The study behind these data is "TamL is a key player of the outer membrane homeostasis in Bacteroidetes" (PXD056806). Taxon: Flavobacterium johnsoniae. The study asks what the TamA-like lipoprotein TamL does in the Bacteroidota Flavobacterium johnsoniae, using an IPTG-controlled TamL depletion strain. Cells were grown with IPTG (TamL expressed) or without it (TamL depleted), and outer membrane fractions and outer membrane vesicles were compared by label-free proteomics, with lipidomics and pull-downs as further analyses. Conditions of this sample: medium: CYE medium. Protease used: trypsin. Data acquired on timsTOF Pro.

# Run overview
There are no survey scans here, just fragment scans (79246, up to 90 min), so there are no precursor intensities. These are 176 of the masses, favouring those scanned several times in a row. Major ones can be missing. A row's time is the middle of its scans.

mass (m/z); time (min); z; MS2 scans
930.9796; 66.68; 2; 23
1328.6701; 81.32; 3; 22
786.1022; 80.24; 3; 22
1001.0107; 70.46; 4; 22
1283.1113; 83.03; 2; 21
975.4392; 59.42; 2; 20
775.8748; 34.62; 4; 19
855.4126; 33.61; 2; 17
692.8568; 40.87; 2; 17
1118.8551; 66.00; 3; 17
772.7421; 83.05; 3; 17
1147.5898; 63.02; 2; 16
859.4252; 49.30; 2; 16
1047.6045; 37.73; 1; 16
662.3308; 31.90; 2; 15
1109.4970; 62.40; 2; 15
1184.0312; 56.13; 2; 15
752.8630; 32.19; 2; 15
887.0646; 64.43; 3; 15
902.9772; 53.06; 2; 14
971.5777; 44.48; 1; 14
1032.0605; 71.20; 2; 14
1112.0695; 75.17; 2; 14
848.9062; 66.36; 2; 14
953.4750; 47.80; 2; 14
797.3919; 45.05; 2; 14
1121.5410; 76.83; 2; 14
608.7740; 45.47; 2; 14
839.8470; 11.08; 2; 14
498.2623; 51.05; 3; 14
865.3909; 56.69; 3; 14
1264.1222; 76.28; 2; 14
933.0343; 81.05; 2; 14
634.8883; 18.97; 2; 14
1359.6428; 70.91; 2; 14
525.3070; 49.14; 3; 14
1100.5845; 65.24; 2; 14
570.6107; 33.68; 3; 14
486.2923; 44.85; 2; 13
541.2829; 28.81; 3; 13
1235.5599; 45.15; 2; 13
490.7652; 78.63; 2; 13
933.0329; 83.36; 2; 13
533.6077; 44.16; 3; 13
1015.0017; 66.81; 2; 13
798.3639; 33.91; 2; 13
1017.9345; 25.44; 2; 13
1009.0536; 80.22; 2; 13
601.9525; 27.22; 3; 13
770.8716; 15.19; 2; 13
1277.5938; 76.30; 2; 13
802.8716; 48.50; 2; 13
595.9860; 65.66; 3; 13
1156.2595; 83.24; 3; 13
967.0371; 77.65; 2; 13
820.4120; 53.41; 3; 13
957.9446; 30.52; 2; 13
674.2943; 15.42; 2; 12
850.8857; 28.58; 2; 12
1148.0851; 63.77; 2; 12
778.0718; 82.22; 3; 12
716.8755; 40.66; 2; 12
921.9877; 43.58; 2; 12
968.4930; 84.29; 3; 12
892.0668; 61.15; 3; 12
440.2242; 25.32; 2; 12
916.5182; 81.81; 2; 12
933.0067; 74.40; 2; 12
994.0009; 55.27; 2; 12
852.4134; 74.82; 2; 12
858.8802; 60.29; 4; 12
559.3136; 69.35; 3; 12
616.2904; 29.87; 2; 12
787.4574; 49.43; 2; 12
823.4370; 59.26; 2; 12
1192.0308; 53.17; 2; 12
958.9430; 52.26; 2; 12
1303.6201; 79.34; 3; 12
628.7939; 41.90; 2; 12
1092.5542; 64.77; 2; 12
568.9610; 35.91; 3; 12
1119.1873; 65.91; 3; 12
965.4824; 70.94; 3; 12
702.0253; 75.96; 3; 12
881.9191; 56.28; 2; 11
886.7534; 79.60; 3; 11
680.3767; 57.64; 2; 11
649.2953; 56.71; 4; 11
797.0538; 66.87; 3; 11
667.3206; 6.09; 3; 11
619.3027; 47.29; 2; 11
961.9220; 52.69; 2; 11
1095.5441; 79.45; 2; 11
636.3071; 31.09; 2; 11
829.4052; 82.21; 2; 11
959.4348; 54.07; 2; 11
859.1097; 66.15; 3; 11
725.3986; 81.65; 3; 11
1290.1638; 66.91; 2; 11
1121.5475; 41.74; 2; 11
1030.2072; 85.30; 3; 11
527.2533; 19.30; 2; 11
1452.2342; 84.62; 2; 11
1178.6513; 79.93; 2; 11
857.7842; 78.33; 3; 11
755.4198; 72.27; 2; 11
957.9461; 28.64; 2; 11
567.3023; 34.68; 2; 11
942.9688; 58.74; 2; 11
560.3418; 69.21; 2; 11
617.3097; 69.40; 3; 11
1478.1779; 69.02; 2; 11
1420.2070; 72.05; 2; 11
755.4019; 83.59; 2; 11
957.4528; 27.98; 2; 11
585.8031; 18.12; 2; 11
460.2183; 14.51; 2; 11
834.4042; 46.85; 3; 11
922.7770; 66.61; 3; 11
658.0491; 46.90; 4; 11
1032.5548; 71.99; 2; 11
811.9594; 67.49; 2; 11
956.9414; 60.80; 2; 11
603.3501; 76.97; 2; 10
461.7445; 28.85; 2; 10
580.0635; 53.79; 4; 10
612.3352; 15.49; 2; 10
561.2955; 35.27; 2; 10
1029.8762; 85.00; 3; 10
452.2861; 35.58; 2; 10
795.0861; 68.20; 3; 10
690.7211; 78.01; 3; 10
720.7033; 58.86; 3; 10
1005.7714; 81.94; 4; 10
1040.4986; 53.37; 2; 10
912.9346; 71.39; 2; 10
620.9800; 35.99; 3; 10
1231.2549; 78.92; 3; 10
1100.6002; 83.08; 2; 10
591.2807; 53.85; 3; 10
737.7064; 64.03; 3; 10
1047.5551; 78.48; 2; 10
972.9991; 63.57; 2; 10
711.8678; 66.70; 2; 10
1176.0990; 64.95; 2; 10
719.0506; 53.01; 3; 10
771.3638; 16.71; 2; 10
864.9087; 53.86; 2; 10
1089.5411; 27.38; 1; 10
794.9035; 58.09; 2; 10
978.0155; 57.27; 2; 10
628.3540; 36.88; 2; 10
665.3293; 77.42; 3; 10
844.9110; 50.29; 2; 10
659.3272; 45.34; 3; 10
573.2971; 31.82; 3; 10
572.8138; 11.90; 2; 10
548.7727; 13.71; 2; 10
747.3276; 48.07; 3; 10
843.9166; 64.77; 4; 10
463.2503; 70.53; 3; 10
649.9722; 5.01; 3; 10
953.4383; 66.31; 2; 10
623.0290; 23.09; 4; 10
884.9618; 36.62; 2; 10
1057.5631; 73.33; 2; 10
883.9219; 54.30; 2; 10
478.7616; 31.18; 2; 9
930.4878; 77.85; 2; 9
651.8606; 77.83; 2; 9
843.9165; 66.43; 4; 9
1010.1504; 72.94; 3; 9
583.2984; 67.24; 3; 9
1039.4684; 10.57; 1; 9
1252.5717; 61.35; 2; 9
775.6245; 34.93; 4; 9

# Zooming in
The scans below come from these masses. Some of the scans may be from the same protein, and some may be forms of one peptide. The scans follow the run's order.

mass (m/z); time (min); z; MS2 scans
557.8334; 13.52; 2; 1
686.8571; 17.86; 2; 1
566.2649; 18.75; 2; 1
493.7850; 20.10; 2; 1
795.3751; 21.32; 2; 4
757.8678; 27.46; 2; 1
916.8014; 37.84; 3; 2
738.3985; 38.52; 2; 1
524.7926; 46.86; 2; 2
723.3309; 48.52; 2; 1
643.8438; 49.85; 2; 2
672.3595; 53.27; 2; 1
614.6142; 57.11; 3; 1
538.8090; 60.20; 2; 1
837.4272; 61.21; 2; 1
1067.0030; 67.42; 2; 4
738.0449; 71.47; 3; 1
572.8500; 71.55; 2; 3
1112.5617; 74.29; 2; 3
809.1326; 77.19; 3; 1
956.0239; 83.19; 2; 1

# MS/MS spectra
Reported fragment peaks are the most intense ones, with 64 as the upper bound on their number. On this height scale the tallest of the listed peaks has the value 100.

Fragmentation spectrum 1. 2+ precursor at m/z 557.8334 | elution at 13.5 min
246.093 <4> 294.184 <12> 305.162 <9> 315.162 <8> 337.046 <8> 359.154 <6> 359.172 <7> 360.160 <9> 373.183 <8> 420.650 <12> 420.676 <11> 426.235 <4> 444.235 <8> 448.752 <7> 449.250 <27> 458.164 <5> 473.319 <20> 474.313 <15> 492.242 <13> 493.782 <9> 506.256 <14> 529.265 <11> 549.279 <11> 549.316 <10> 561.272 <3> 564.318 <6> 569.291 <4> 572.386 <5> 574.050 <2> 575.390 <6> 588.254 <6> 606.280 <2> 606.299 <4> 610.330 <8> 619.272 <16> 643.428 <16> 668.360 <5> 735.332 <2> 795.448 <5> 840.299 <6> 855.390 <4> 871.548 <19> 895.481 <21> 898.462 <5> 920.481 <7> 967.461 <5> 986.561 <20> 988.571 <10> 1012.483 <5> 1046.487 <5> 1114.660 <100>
Potential peptides:
* KDDIAVAVKR [99%]
From: Regulator of protease activity HflC, stomatin/prohibitin superfamily (SAMN05444388_108186, A0A1M5RKL2)
Ions assigned: 473.319 (y4+) | 572.386 (y5+) | 643.428 (y6+) | 871.548 (y8+) | 986.561 (y9+) | 493.782 (y9++) | 359.154 (b3+) | 549.316 (parent-NH3++) | 1114.660 (parent+)

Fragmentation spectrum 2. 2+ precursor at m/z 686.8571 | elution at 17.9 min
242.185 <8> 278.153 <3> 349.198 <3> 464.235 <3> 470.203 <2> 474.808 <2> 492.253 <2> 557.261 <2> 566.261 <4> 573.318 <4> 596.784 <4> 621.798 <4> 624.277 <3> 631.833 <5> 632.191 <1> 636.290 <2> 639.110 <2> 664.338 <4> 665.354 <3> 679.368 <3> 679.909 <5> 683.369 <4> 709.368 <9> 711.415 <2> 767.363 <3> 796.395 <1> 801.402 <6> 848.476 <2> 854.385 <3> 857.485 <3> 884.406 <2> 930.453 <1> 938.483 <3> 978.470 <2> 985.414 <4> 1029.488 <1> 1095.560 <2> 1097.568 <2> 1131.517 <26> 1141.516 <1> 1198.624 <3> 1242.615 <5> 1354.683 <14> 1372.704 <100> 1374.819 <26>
Potential peptides:
* LKSNEHTVWMK [99%]
From: DUF3347 domain-containing protein (SAMN05444388_103170, A0A1M5KQ10)
Ions assigned: 278.153 (y2+) | 464.235 (y3+) | 664.338 (y5+) | 801.402 (y6+) | 930.453 (y7+) | 1131.517 (y9+) | 566.261 (y9++) | 242.185 (b2+) | 709.368 (b6+) | 1095.560 (b9+) | 557.261 (y9-H2O++) | 1242.615 (y10-NH3+) | 621.798 (y10-NH3++) | 1372.704 (parent+)

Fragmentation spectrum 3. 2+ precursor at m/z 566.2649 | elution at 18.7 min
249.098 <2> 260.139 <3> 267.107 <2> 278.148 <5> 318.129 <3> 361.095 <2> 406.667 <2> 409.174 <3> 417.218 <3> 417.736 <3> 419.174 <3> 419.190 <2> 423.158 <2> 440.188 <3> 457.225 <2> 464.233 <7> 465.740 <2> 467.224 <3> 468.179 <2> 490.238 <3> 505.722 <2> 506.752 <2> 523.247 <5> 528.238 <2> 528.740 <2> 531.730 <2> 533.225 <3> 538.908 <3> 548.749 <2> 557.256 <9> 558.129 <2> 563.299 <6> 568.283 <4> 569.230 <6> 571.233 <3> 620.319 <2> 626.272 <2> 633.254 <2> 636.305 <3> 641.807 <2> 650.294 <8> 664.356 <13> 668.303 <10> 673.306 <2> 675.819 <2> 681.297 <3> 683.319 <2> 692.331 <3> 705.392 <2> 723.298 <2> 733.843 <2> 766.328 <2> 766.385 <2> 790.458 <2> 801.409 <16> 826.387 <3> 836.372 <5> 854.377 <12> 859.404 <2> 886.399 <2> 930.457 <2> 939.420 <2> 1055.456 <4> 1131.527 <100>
Compared with scan 2, this peptide measures about 241.18 Da lighter. Shared peaks include scan 2's y3+, y6+ and y7+. Shifted by that mass: that scan's b6+ to 468.179 (b4+ here), b9+ to 854.377 (b7+ here).
Potential peptides:
* SNEHTVWMK [99%]
From: DUF3347 domain-containing protein (SAMN05444388_103170, A0A1M5KQ10)
Ions assigned: 464.233 (y3+) | 563.299 (y4+) | 664.356 (y5+) | 801.409 (y6+) | 930.457 (y7+) | 468.179 (b4+) | 569.230 (b5+) | 668.303 (b6+) | 854.377 (b7+) | 650.294 (b6-H2O+) | 836.372 (b7-H2O+) | 419.174 (b7-NH3++) | 440.188 (a4+) | 826.387 (a7+) | 557.256 (parent-H2O++) | 1131.527 (parent+) | 467.224 (int(EHTV))

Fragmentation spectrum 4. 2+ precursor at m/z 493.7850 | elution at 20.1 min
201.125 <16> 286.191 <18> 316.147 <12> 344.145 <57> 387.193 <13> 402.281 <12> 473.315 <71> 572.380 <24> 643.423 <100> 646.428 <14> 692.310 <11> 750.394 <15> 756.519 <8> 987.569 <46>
Compared with scan 1, this peptide measures about 128.10 Da lighter. The peaks in common include that scan's y4+, y5+ and y6+.
Potential peptides:
* DDIAVAVKR [99%]
From: Regulator of protease activity HflC, stomatin/prohibitin superfamily (SAMN05444388_108186, A0A1M5RKL2)
Ions assigned: 402.281 (y3+) | 473.315 (y4+) | 572.380 (y5+) | 643.423 (y6+) | 756.519 (y7+) | 344.145 (b3+) | 286.191 (y2-NH3+) | 316.147 (a3+)

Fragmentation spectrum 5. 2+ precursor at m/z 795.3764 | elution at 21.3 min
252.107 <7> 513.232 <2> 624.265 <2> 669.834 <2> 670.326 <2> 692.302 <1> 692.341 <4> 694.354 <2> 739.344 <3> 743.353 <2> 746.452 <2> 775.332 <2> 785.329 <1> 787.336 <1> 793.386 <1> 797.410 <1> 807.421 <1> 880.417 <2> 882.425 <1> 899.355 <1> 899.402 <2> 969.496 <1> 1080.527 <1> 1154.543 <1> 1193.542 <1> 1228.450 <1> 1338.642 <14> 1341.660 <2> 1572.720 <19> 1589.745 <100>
Potential peptides:
* NHPSGEYLSEETVK [45%]
* NHPSGEYISEETVK [45%]
From: Peptidase subfamily M16B-like protein (Fjoh_1543, A5FJP3)
Ions assigned, assuming the first: 692.341 (y6+) | 1154.543 (y10+) | 1338.642 (y12+) | 669.834 (y12++) | 252.107 (b2+) | 785.329 (b7+) | 1080.527 (y9-NH3+) | 1589.745 (parent+)

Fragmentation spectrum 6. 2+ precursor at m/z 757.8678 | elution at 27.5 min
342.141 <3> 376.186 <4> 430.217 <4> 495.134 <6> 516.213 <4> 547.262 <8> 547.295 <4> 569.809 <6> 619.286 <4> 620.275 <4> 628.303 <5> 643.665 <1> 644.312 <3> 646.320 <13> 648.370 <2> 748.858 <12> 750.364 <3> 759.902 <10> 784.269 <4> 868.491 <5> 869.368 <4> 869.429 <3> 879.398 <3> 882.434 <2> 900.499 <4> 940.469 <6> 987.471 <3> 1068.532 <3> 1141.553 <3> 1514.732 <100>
Potential peptides:
* EVFAQAIHENSNR [90%]
From: DNA-binding transcriptional response regulator, NtrC family, contains REC, AAA-type ATPase, and a Fis-type DNA-binding domains (SAMN05444388_11310, A0A1M5U5K0)
Ions assigned: 619.286 (y5+) | 869.429 (y7+) | 940.469 (y8+) | 1068.532 (y9+) | 376.186 (b3+) | 646.320 (b6+) | 628.303 (b6-H2O+)

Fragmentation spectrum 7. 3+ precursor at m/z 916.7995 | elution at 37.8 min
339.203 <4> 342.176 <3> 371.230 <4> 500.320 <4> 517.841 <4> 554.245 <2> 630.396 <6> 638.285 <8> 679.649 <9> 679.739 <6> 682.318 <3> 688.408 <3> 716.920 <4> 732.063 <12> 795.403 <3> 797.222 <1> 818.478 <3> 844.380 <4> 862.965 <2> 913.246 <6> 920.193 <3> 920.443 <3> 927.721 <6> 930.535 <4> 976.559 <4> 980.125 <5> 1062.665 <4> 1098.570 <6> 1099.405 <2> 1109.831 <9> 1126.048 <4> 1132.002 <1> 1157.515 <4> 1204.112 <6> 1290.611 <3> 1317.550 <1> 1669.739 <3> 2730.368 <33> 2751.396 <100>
Potential peptides:
* KIEKPKPIQPQSGYEDDIQPDVHS [90%]
From: Regulator of protease activity HflC, stomatin/prohibitin superfamily (SAMN05444388_108186, A0A1M5RKL2)
Ions assigned: 342.176 (y3+) | 682.318 (y6+) | 795.403 (y7+) | 1317.550 (y11+) | 371.230 (b3+) | 1062.665 (b9+) | 1204.112 (b21++)

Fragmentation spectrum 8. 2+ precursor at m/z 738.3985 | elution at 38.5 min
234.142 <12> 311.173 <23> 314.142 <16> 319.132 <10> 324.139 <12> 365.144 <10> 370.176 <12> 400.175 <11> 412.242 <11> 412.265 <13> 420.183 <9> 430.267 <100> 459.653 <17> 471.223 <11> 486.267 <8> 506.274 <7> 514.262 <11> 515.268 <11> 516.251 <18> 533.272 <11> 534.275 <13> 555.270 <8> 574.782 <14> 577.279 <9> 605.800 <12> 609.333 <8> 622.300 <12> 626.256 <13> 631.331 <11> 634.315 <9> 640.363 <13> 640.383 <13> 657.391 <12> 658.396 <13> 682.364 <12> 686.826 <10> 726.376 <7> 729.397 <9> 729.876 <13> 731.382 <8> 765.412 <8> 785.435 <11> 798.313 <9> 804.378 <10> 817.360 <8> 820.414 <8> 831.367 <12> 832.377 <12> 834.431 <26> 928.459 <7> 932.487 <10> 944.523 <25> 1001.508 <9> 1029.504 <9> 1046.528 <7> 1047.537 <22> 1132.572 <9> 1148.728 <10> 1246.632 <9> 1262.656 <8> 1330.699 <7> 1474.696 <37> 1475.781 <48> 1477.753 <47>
Potential peptides:
* LTNGFTGQQVPVSK [90%]
From: TonB-dependent receptor (Fjoh_0763, A5FLX2)
Ions assigned: 234.142 (y2+) | 430.267 (y4+) | 657.391 (y6+) | 631.331 (y12++) | 533.272 (b5+) | 634.315 (b6+) | 1046.528 (b10+) | 640.363 (y6-NH3+) | 311.173 (b3-H2O+) | 515.268 (b5-H2O+) | 516.251 (b5-NH3+) | 1029.504 (b10-NH3+) | 729.397 (parent-H2O++) | 729.876 (parent-NH3++) | 1475.781 (parent+)

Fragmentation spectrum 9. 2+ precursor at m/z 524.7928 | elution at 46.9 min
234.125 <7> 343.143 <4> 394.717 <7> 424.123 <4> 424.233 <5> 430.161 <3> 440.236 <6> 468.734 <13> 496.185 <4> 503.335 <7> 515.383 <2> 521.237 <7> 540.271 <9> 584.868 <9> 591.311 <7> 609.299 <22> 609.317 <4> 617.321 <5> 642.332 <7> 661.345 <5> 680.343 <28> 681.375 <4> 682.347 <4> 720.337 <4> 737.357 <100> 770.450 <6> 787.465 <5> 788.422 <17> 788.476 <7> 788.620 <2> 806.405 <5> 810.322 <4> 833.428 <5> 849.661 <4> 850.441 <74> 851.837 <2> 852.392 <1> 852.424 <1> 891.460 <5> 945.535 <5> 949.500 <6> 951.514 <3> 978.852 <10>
Potential peptides:
* VVLGAADTFR [99%]
From: Signal recognition particle receptor FtsY (ftsY, A0A1M6WQJ9)
Ions assigned: 609.299 (y5+) | 737.357 (y7+) | 850.441 (y8+) | 521.237 (y4-NH3+) | 720.337 (y7-NH3+)

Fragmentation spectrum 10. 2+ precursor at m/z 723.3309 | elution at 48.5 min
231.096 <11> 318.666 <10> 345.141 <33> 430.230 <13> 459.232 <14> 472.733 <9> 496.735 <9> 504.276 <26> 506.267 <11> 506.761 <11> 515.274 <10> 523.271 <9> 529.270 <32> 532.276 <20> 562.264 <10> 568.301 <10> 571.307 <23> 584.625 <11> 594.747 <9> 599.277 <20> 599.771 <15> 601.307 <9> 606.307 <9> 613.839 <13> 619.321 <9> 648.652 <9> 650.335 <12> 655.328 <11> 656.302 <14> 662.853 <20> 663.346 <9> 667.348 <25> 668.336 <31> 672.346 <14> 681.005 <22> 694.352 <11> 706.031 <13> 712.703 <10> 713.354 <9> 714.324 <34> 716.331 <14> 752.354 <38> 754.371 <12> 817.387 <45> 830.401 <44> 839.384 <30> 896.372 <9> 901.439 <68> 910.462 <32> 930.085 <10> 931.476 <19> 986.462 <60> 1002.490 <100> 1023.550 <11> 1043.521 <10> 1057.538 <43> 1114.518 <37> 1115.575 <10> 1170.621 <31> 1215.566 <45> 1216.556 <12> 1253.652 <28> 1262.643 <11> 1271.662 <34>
Potential peptides:
* TETQFSGYLEDR [99%]
From: TonB-dependent receptor (Fjoh_0763, A5FLX2)
Ions assigned: 532.276 (y4+) | 752.354 (y6+) | 839.384 (y7+) | 986.462 (y8+) | 1114.518 (y9+) | 1215.566 (y10+) | 231.096 (b2+) | 599.277 (y10-H2O++) | 599.771 (y10-NH3++) | 896.372 (b8-H2O+) | 714.324 (parent-H2O++)

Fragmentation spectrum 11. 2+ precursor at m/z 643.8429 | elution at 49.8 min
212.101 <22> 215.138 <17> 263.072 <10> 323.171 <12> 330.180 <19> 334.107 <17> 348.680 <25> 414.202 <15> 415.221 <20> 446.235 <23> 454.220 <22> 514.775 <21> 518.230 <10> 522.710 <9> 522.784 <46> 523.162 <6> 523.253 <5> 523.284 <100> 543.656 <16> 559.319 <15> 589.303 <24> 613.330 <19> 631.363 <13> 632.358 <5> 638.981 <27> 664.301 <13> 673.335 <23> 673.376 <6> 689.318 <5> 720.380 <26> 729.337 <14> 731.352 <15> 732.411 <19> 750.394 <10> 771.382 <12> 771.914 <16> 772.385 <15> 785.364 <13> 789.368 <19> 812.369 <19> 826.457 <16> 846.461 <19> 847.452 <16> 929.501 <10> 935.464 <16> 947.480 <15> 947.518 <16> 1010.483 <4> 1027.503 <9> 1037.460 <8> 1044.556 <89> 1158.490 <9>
Potential peptides:
* EIPTNTIEEIK [99%]
From: TonB-dependent receptor (Fjoh_0763, A5FLX2)
Ions assigned: 631.363 (y5+) | 732.411 (y6+) | 846.461 (y7+) | 947.518 (y8+) | 1044.556 (y9+) | 522.784 (y9++) | 1027.503 (b9+) | 415.221 (y7-NH3++) | 929.501 (y8-H2O+) | 1010.483 (b9-NH3+) | 215.138 (a2+) | 414.202 (int(PTNT))

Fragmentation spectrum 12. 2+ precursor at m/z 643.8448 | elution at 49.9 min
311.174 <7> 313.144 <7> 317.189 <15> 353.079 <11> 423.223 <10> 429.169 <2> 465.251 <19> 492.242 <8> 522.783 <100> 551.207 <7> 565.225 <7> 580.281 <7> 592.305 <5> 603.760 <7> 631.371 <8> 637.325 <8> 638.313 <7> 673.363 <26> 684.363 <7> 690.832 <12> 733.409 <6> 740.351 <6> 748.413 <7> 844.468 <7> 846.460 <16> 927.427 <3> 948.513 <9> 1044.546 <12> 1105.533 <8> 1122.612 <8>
Same precursor as scan 11 and at about the same time. Recurring here: scan 11's y5+, y7+, y9+ and y9++.
Potential peptides:
* EIPTNTIEEIK [90%]
From: TonB-dependent receptor (Fjoh_0763, A5FLX2)
Ions assigned: 631.371 (y5+) | 846.460 (y7+) | 1044.546 (y9+) | 522.783 (y9++) | 465.251 (y8-H2O++) | 423.223 (b4-H2O+) | 638.313 (b6-H2O+)

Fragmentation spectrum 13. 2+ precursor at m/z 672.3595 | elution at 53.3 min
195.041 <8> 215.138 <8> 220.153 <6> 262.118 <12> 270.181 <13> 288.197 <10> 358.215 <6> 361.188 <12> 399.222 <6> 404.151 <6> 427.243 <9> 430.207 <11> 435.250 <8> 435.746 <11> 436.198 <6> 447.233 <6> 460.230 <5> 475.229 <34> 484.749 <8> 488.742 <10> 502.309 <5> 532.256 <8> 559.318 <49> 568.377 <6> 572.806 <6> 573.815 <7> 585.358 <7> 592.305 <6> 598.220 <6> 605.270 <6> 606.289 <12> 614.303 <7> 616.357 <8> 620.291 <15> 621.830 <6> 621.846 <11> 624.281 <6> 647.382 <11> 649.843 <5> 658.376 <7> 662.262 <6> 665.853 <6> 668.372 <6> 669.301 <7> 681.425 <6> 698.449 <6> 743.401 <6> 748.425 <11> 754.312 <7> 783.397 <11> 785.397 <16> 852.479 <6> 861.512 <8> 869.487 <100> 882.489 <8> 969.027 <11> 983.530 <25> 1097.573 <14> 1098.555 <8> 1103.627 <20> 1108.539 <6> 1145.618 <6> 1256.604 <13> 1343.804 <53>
Potential peptides:
* VFNNPNVGVDLR [90%]
From: TonB-dependent receptor (Fjoh_0763, A5FLX2)
Ions assigned: 559.318 (y5+) | 869.487 (y8+) | 435.250 (y8++) | 983.530 (y9+) | 1097.573 (y10+) | 361.188 (b3+) | 475.229 (b4+) | 785.397 (b7+) | 669.301 (b6-NH3+)
Looks chimeric with: IKIEITGVSTVGK, charge 2, m/z 672.91; its peaks: 698.449 (b6+) | 748.425 (y8+) | 861.512 (y9+) | 1103.627 (y11+)

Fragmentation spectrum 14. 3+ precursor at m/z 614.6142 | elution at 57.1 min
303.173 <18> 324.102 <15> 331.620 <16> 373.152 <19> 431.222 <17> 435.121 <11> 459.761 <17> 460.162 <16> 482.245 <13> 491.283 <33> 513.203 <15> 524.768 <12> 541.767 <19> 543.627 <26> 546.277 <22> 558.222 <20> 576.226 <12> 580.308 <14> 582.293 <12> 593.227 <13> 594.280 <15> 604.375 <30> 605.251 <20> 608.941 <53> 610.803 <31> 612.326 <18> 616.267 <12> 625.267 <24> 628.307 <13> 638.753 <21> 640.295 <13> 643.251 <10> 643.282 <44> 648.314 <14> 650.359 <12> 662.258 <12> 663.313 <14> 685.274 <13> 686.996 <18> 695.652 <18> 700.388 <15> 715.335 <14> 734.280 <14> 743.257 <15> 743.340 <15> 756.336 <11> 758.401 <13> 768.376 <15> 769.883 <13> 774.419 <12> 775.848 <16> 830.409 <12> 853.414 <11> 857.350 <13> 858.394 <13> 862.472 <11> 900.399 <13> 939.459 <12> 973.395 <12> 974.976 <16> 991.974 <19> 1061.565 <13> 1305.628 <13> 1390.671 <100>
Potential peptides:
* QYC[Carbamidomethyl]PMADADWLSKEK [90%]
From: DUF3347 domain-containing protein (SAMN05444388_103170, A0A1M5KQ10)
Ions assigned: 491.283 (y4+) | 604.375 (y5+) | 546.277 (y9++) | 1390.671 (y12+) | 775.848 (y13++) | 608.941 (parent-NH3+++) | 373.152 (int(ADW))

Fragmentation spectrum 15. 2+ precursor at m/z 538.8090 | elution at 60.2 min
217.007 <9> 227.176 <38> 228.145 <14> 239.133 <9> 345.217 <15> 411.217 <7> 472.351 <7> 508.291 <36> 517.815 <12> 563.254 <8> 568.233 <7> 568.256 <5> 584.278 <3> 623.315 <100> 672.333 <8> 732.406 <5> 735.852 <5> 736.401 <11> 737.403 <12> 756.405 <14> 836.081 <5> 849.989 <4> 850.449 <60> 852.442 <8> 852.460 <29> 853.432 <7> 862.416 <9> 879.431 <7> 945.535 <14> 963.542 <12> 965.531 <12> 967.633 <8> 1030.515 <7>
Potential peptides:
* ILNIDYGIR [99%]
From: TonB-dependent receptor (Fjoh_0763, A5FLX2)
Ions assigned: 508.291 (y4+) | 623.315 (y5+) | 736.401 (y6+) | 850.449 (y7+) | 963.542 (y8+) | 227.176 (b2+) | 732.406 (b6+) | 945.535 (y8-H2O+)

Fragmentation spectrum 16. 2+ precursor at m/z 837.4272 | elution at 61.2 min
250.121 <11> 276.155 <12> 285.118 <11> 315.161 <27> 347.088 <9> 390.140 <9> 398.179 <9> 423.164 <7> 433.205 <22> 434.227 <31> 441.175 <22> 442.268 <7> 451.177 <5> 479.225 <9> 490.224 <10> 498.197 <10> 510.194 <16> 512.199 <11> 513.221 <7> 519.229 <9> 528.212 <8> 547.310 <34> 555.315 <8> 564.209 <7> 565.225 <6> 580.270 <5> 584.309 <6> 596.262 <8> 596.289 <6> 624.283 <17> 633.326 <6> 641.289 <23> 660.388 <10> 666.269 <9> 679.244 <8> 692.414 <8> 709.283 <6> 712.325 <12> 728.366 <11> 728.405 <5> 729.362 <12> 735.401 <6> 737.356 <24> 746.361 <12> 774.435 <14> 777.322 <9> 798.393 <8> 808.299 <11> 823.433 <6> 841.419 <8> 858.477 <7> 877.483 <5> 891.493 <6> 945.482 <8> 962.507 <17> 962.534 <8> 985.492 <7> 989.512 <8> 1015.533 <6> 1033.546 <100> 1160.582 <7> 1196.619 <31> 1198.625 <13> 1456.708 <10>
Potential peptides:
* SINYYASTNLLSAEK [99%]
From: TonB-dependent receptor (Fjoh_0763, A5FLX2)
Ions assigned: 276.155 (y2+) | 434.227 (y4+) | 547.310 (y5+) | 660.388 (y6+) | 774.435 (y7+) | 962.507 (y9+) | 1033.546 (y10+) | 1196.619 (y11+) | 737.356 (y13++) | 315.161 (b3+) | 641.289 (b5+) | 712.325 (b6+) | 945.482 (y9-NH3+) | 1015.533 (y10-H2O+) | 1456.708 (y13-NH3+) | 728.366 (y13-H2O++) | 441.175 (int(NYY))

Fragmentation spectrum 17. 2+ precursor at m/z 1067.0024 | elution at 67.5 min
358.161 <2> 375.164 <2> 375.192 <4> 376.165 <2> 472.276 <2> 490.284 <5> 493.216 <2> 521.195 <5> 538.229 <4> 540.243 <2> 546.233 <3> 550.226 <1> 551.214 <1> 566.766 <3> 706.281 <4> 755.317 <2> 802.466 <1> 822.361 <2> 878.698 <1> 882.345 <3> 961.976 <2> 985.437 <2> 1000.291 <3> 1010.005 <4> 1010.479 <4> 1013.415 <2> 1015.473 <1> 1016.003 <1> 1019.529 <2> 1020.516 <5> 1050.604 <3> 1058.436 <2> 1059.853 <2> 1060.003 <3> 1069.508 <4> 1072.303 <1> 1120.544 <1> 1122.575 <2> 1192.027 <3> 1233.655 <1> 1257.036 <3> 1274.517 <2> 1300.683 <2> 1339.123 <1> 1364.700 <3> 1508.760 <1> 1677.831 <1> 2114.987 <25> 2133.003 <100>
Potential peptides:
* NPYYGSSMLTC[Carbamidomethyl]GNVVETIK [90%]
From: DUF3347 domain-containing protein (SAMN05444388_103170, A0A1M5KQ10)
Ions assigned: 490.284 (y4+) | 802.466 (y7+) | 1019.529 (y9+) | 1233.655 (y11+) | 1364.700 (y12+) | 375.164 (b3+) | 538.229 (b4+) | 1274.517 (b11+) | 472.276 (y4-H2O+) | 521.195 (b4-NH3+) | 882.345 (b8-H2O+) | 2133.003 (parent+)

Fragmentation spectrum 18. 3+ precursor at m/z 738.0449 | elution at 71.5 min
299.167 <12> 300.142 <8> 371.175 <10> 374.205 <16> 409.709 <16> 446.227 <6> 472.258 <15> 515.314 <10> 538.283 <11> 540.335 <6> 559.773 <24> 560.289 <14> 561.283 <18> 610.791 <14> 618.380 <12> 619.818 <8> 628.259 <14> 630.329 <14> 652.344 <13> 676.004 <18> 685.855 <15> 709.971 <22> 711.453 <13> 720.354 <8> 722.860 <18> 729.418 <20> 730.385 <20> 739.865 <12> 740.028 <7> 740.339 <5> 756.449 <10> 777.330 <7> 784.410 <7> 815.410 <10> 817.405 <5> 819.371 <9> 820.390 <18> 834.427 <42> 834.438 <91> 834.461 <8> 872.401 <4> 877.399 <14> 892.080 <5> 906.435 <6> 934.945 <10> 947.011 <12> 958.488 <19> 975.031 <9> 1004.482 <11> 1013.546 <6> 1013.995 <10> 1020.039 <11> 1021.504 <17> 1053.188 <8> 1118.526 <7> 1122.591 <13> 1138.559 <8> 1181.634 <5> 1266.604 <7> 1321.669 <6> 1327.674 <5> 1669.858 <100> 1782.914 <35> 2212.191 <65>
Potential peptides:
* VAQMLSMDKNFLPQAYVEK [99%]
From: Protein kinase domain-containing protein (Fjoh_0062, A5FNW3)
Ions assigned: 538.283 (y4+) | 834.438 (y7+) | 1669.858 (y14+) | 1782.914 (y15+) | 1021.504 (y17++) | 299.167 (b3+) | 630.329 (b6+) | 1004.482 (b9+) | 1118.526 (b10+) | 559.773 (b10++) | 720.354 (y6-NH3+) | 817.405 (y7-NH3+) | 472.258 (int(NFLP))

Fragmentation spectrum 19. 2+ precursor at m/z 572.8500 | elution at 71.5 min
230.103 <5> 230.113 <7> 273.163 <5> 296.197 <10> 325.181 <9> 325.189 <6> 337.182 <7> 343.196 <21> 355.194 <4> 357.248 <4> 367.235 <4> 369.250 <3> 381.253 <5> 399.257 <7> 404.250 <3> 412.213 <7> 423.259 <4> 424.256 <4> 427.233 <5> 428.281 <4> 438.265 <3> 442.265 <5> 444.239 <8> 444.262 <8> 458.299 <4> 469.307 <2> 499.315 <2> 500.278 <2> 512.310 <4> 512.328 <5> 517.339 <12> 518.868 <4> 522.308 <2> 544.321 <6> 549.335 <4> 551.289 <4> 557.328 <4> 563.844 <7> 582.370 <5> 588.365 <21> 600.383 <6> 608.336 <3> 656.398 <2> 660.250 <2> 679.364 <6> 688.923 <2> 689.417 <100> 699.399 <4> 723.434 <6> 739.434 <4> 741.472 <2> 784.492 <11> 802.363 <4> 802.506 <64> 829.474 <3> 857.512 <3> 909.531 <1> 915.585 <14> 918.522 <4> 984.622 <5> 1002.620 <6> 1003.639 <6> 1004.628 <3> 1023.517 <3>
Potential peptides:
* AASLLTAISAVK [99%]
From: DUF3347 domain-containing protein (SAMN05444388_103170, A0A1M5KQ10)
Ions assigned: 404.250 (y4+) | 517.339 (y5+) | 588.365 (y6+) | 689.417 (y7+) | 802.506 (y8+) | 915.585 (y9+) | 458.299 (y9++) | 1002.620 (y10+) | 230.113 (b3+) | 343.196 (b4+) | 557.328 (b6+) | 499.315 (y5-H2O+) | 784.492 (y8-H2O+) | 984.622 (y10-H2O+) | 325.189 (b4-H2O+) | 438.265 (b5-H2O+) | 723.434 (b8-H2O+) | 563.844 (parent-H2O++) | 399.257 (int(LLTA))

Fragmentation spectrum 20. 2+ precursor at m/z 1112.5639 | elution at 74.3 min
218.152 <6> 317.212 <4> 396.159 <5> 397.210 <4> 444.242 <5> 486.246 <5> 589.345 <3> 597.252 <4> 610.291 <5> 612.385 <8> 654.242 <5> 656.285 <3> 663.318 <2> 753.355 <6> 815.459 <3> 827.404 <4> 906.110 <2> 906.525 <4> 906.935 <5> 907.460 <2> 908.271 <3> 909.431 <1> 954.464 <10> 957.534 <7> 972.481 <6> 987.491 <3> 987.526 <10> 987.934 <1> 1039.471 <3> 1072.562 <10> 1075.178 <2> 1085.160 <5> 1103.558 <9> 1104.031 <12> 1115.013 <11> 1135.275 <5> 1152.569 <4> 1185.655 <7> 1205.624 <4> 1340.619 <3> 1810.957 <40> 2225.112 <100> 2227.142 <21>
Potential peptides: unknown

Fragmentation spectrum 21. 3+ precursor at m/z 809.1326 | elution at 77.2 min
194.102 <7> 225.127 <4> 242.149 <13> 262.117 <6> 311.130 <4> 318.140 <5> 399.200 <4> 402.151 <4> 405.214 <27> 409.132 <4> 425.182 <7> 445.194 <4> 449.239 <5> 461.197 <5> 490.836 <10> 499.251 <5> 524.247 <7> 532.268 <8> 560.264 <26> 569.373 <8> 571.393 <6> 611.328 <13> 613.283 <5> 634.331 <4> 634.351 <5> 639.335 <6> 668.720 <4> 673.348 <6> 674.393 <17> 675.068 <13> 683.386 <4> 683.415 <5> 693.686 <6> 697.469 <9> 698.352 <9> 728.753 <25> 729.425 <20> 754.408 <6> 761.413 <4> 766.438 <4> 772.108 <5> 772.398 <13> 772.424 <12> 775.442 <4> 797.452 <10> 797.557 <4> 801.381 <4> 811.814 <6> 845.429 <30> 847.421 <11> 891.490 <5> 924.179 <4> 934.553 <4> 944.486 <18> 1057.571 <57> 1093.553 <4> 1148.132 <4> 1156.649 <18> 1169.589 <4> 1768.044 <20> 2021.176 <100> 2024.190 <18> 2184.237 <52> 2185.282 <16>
Potential peptides:
* IQYPGVANSISSDLALVKPIAIR [90%]
From: Protein kinase domain-containing protein (Fjoh_0062, A5FNW3)
Ions assigned: 569.373 (y5+) | 697.469 (y6+) | 490.836 (y9++) | 1768.044 (y17+) | 2021.176 (y20+) | 674.393 (y20+++) | 2184.237 (y21+) | 728.753 (y21+++) | 1156.649 (y22++) | 242.149 (b2+) | 405.214 (b3+) | 683.415 (y13-NH3++) | 1148.132 (y22-NH3++) | 225.127 (b2-NH3+)
Looks chimeric with: ASSSQVLVFSYIGMK, charge 2, m/z 808.92; its peaks: 461.197 (b5+) | 560.264 (b6+) | 673.348 (b7+) | 698.352 (y6+) | 772.424 (b8+) | 944.486 (y8+) | 1057.571 (y9+) | 1169.589 (b11+)

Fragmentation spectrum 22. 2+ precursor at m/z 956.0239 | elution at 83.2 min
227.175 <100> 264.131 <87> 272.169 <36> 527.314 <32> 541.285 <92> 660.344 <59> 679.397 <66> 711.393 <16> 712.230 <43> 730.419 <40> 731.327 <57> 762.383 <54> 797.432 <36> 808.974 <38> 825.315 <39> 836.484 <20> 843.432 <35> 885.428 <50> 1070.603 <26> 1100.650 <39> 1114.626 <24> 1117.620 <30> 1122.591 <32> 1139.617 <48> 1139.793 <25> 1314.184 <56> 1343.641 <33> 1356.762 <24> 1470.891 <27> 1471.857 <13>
Potential peptides:
* ILSSGTTIVELNKIFEF [90%]
From: NAD(P)-binding domain-containing protein (Fjoh_3938, A5FCX2)
Ions assigned: 797.432 (y6+) | 227.175 (b2+) | 660.344 (b7+) | 1114.626 (b11+) | 1356.762 (b13+) | 808.974 (b15++) | 541.285 (b6-H2O+)

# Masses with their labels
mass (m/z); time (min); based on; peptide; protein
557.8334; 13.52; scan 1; KDDIAVAVKR; Regulator of protease activity HflC, stomatin/prohibitin superfamily (A0A1M5RKL2)
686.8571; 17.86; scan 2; LKSNEHTVWMK; DUF3347 domain-containing protein (A0A1M5KQ10)
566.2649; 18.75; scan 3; SNEHTVWMK; DUF3347 domain-containing protein (A0A1M5KQ10)
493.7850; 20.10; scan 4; DDIAVAVKR; Regulator of protease activity HflC, stomatin/prohibitin superfamily (A0A1M5RKL2)
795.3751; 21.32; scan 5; NHPSGEYLSEETVK (I or L uncertain); Peptidase subfamily M16B-like protein (A5FJP3)
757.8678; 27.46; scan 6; EVFAQAIHENSNR; DNA-binding transcriptional response regulator, NtrC family, contains REC, AAA-type ATPase, and a Fis-type DNA-binding domains (A0A1M5U5K0)
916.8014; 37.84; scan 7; KIEKPKPIQPQSGYEDDIQPDVHS; Regulator of protease activity HflC, stomatin/prohibitin superfamily (A0A1M5RKL2)
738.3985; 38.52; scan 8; LTNGFTGQQVPVSK; TonB-dependent receptor (A5FLX2)
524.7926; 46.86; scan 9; VVLGAADTFR; ftsY
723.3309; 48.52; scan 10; TETQFSGYLEDR; TonB-dependent receptor (A5FLX2)
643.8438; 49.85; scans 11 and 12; EIPTNTIEEIK; TonB-dependent receptor (A5FLX2)
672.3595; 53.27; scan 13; VFNNPNVGVDLR; TonB-dependent receptor (A5FLX2)
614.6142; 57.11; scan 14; QYC[Carbamidomethyl]PMADADWLSKEK; DUF3347 domain-containing protein (A0A1M5KQ10)
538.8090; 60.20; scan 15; ILNIDYGIR; TonB-dependent receptor (A5FLX2)
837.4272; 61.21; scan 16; SINYYASTNLLSAEK; TonB-dependent receptor (A5FLX2)
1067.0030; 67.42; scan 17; NPYYGSSMLTC[Carbamidomethyl]GNVVETIK; DUF3347 domain-containing protein (A0A1M5KQ10)
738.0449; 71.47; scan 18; VAQMLSMDKNFLPQAYVEK; Protein kinase domain-containing protein (A5FNW3)
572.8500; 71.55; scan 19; AASLLTAISAVK; DUF3347 domain-containing protein (A0A1M5KQ10)
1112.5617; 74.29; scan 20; unlabelled; -
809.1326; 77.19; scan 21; IQYPGVANSISSDLALVKPIAIR; Protein kinase domain-containing protein (A5FNW3)
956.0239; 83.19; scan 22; ILSSGTTIVELNKIFEF; NAD(P)-binding domain-containing protein (A5FCX2)

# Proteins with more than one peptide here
- Scans 1, 4 and 7: 3 peptides of Regulator of protease activity HflC, stomatin/prohibitin superfamily (SAMN05444388_108186, A0A1M5RKL2). These scans cover residues 133-142 and 304-327 of its 327 residues.
- Scans 2, 3, 14, 17 and 19: 5 peptides of DUF3347 domain-containing protein (SAMN05444388_103170, A0A1M5KQ10). These scans cover residues 67-78, 82-92, 140-154 and 158-176 of its 176 residues.
- Scans 8, 10, 11, 12, 13, 15 and 16: 6 peptides of TonB-dependent receptor (Fjoh_0763, A5FLX2). These scans cover residues 208-230, 502-513, 523-531, 642-655 and 729-743 of its 891 residues.
- Scans 18 and 21: 2 peptides of Protein kinase domain-containing protein (Fjoh_0062, A5FNW3). These scans cover residues 69-87 and 149-171 of its 434 residues.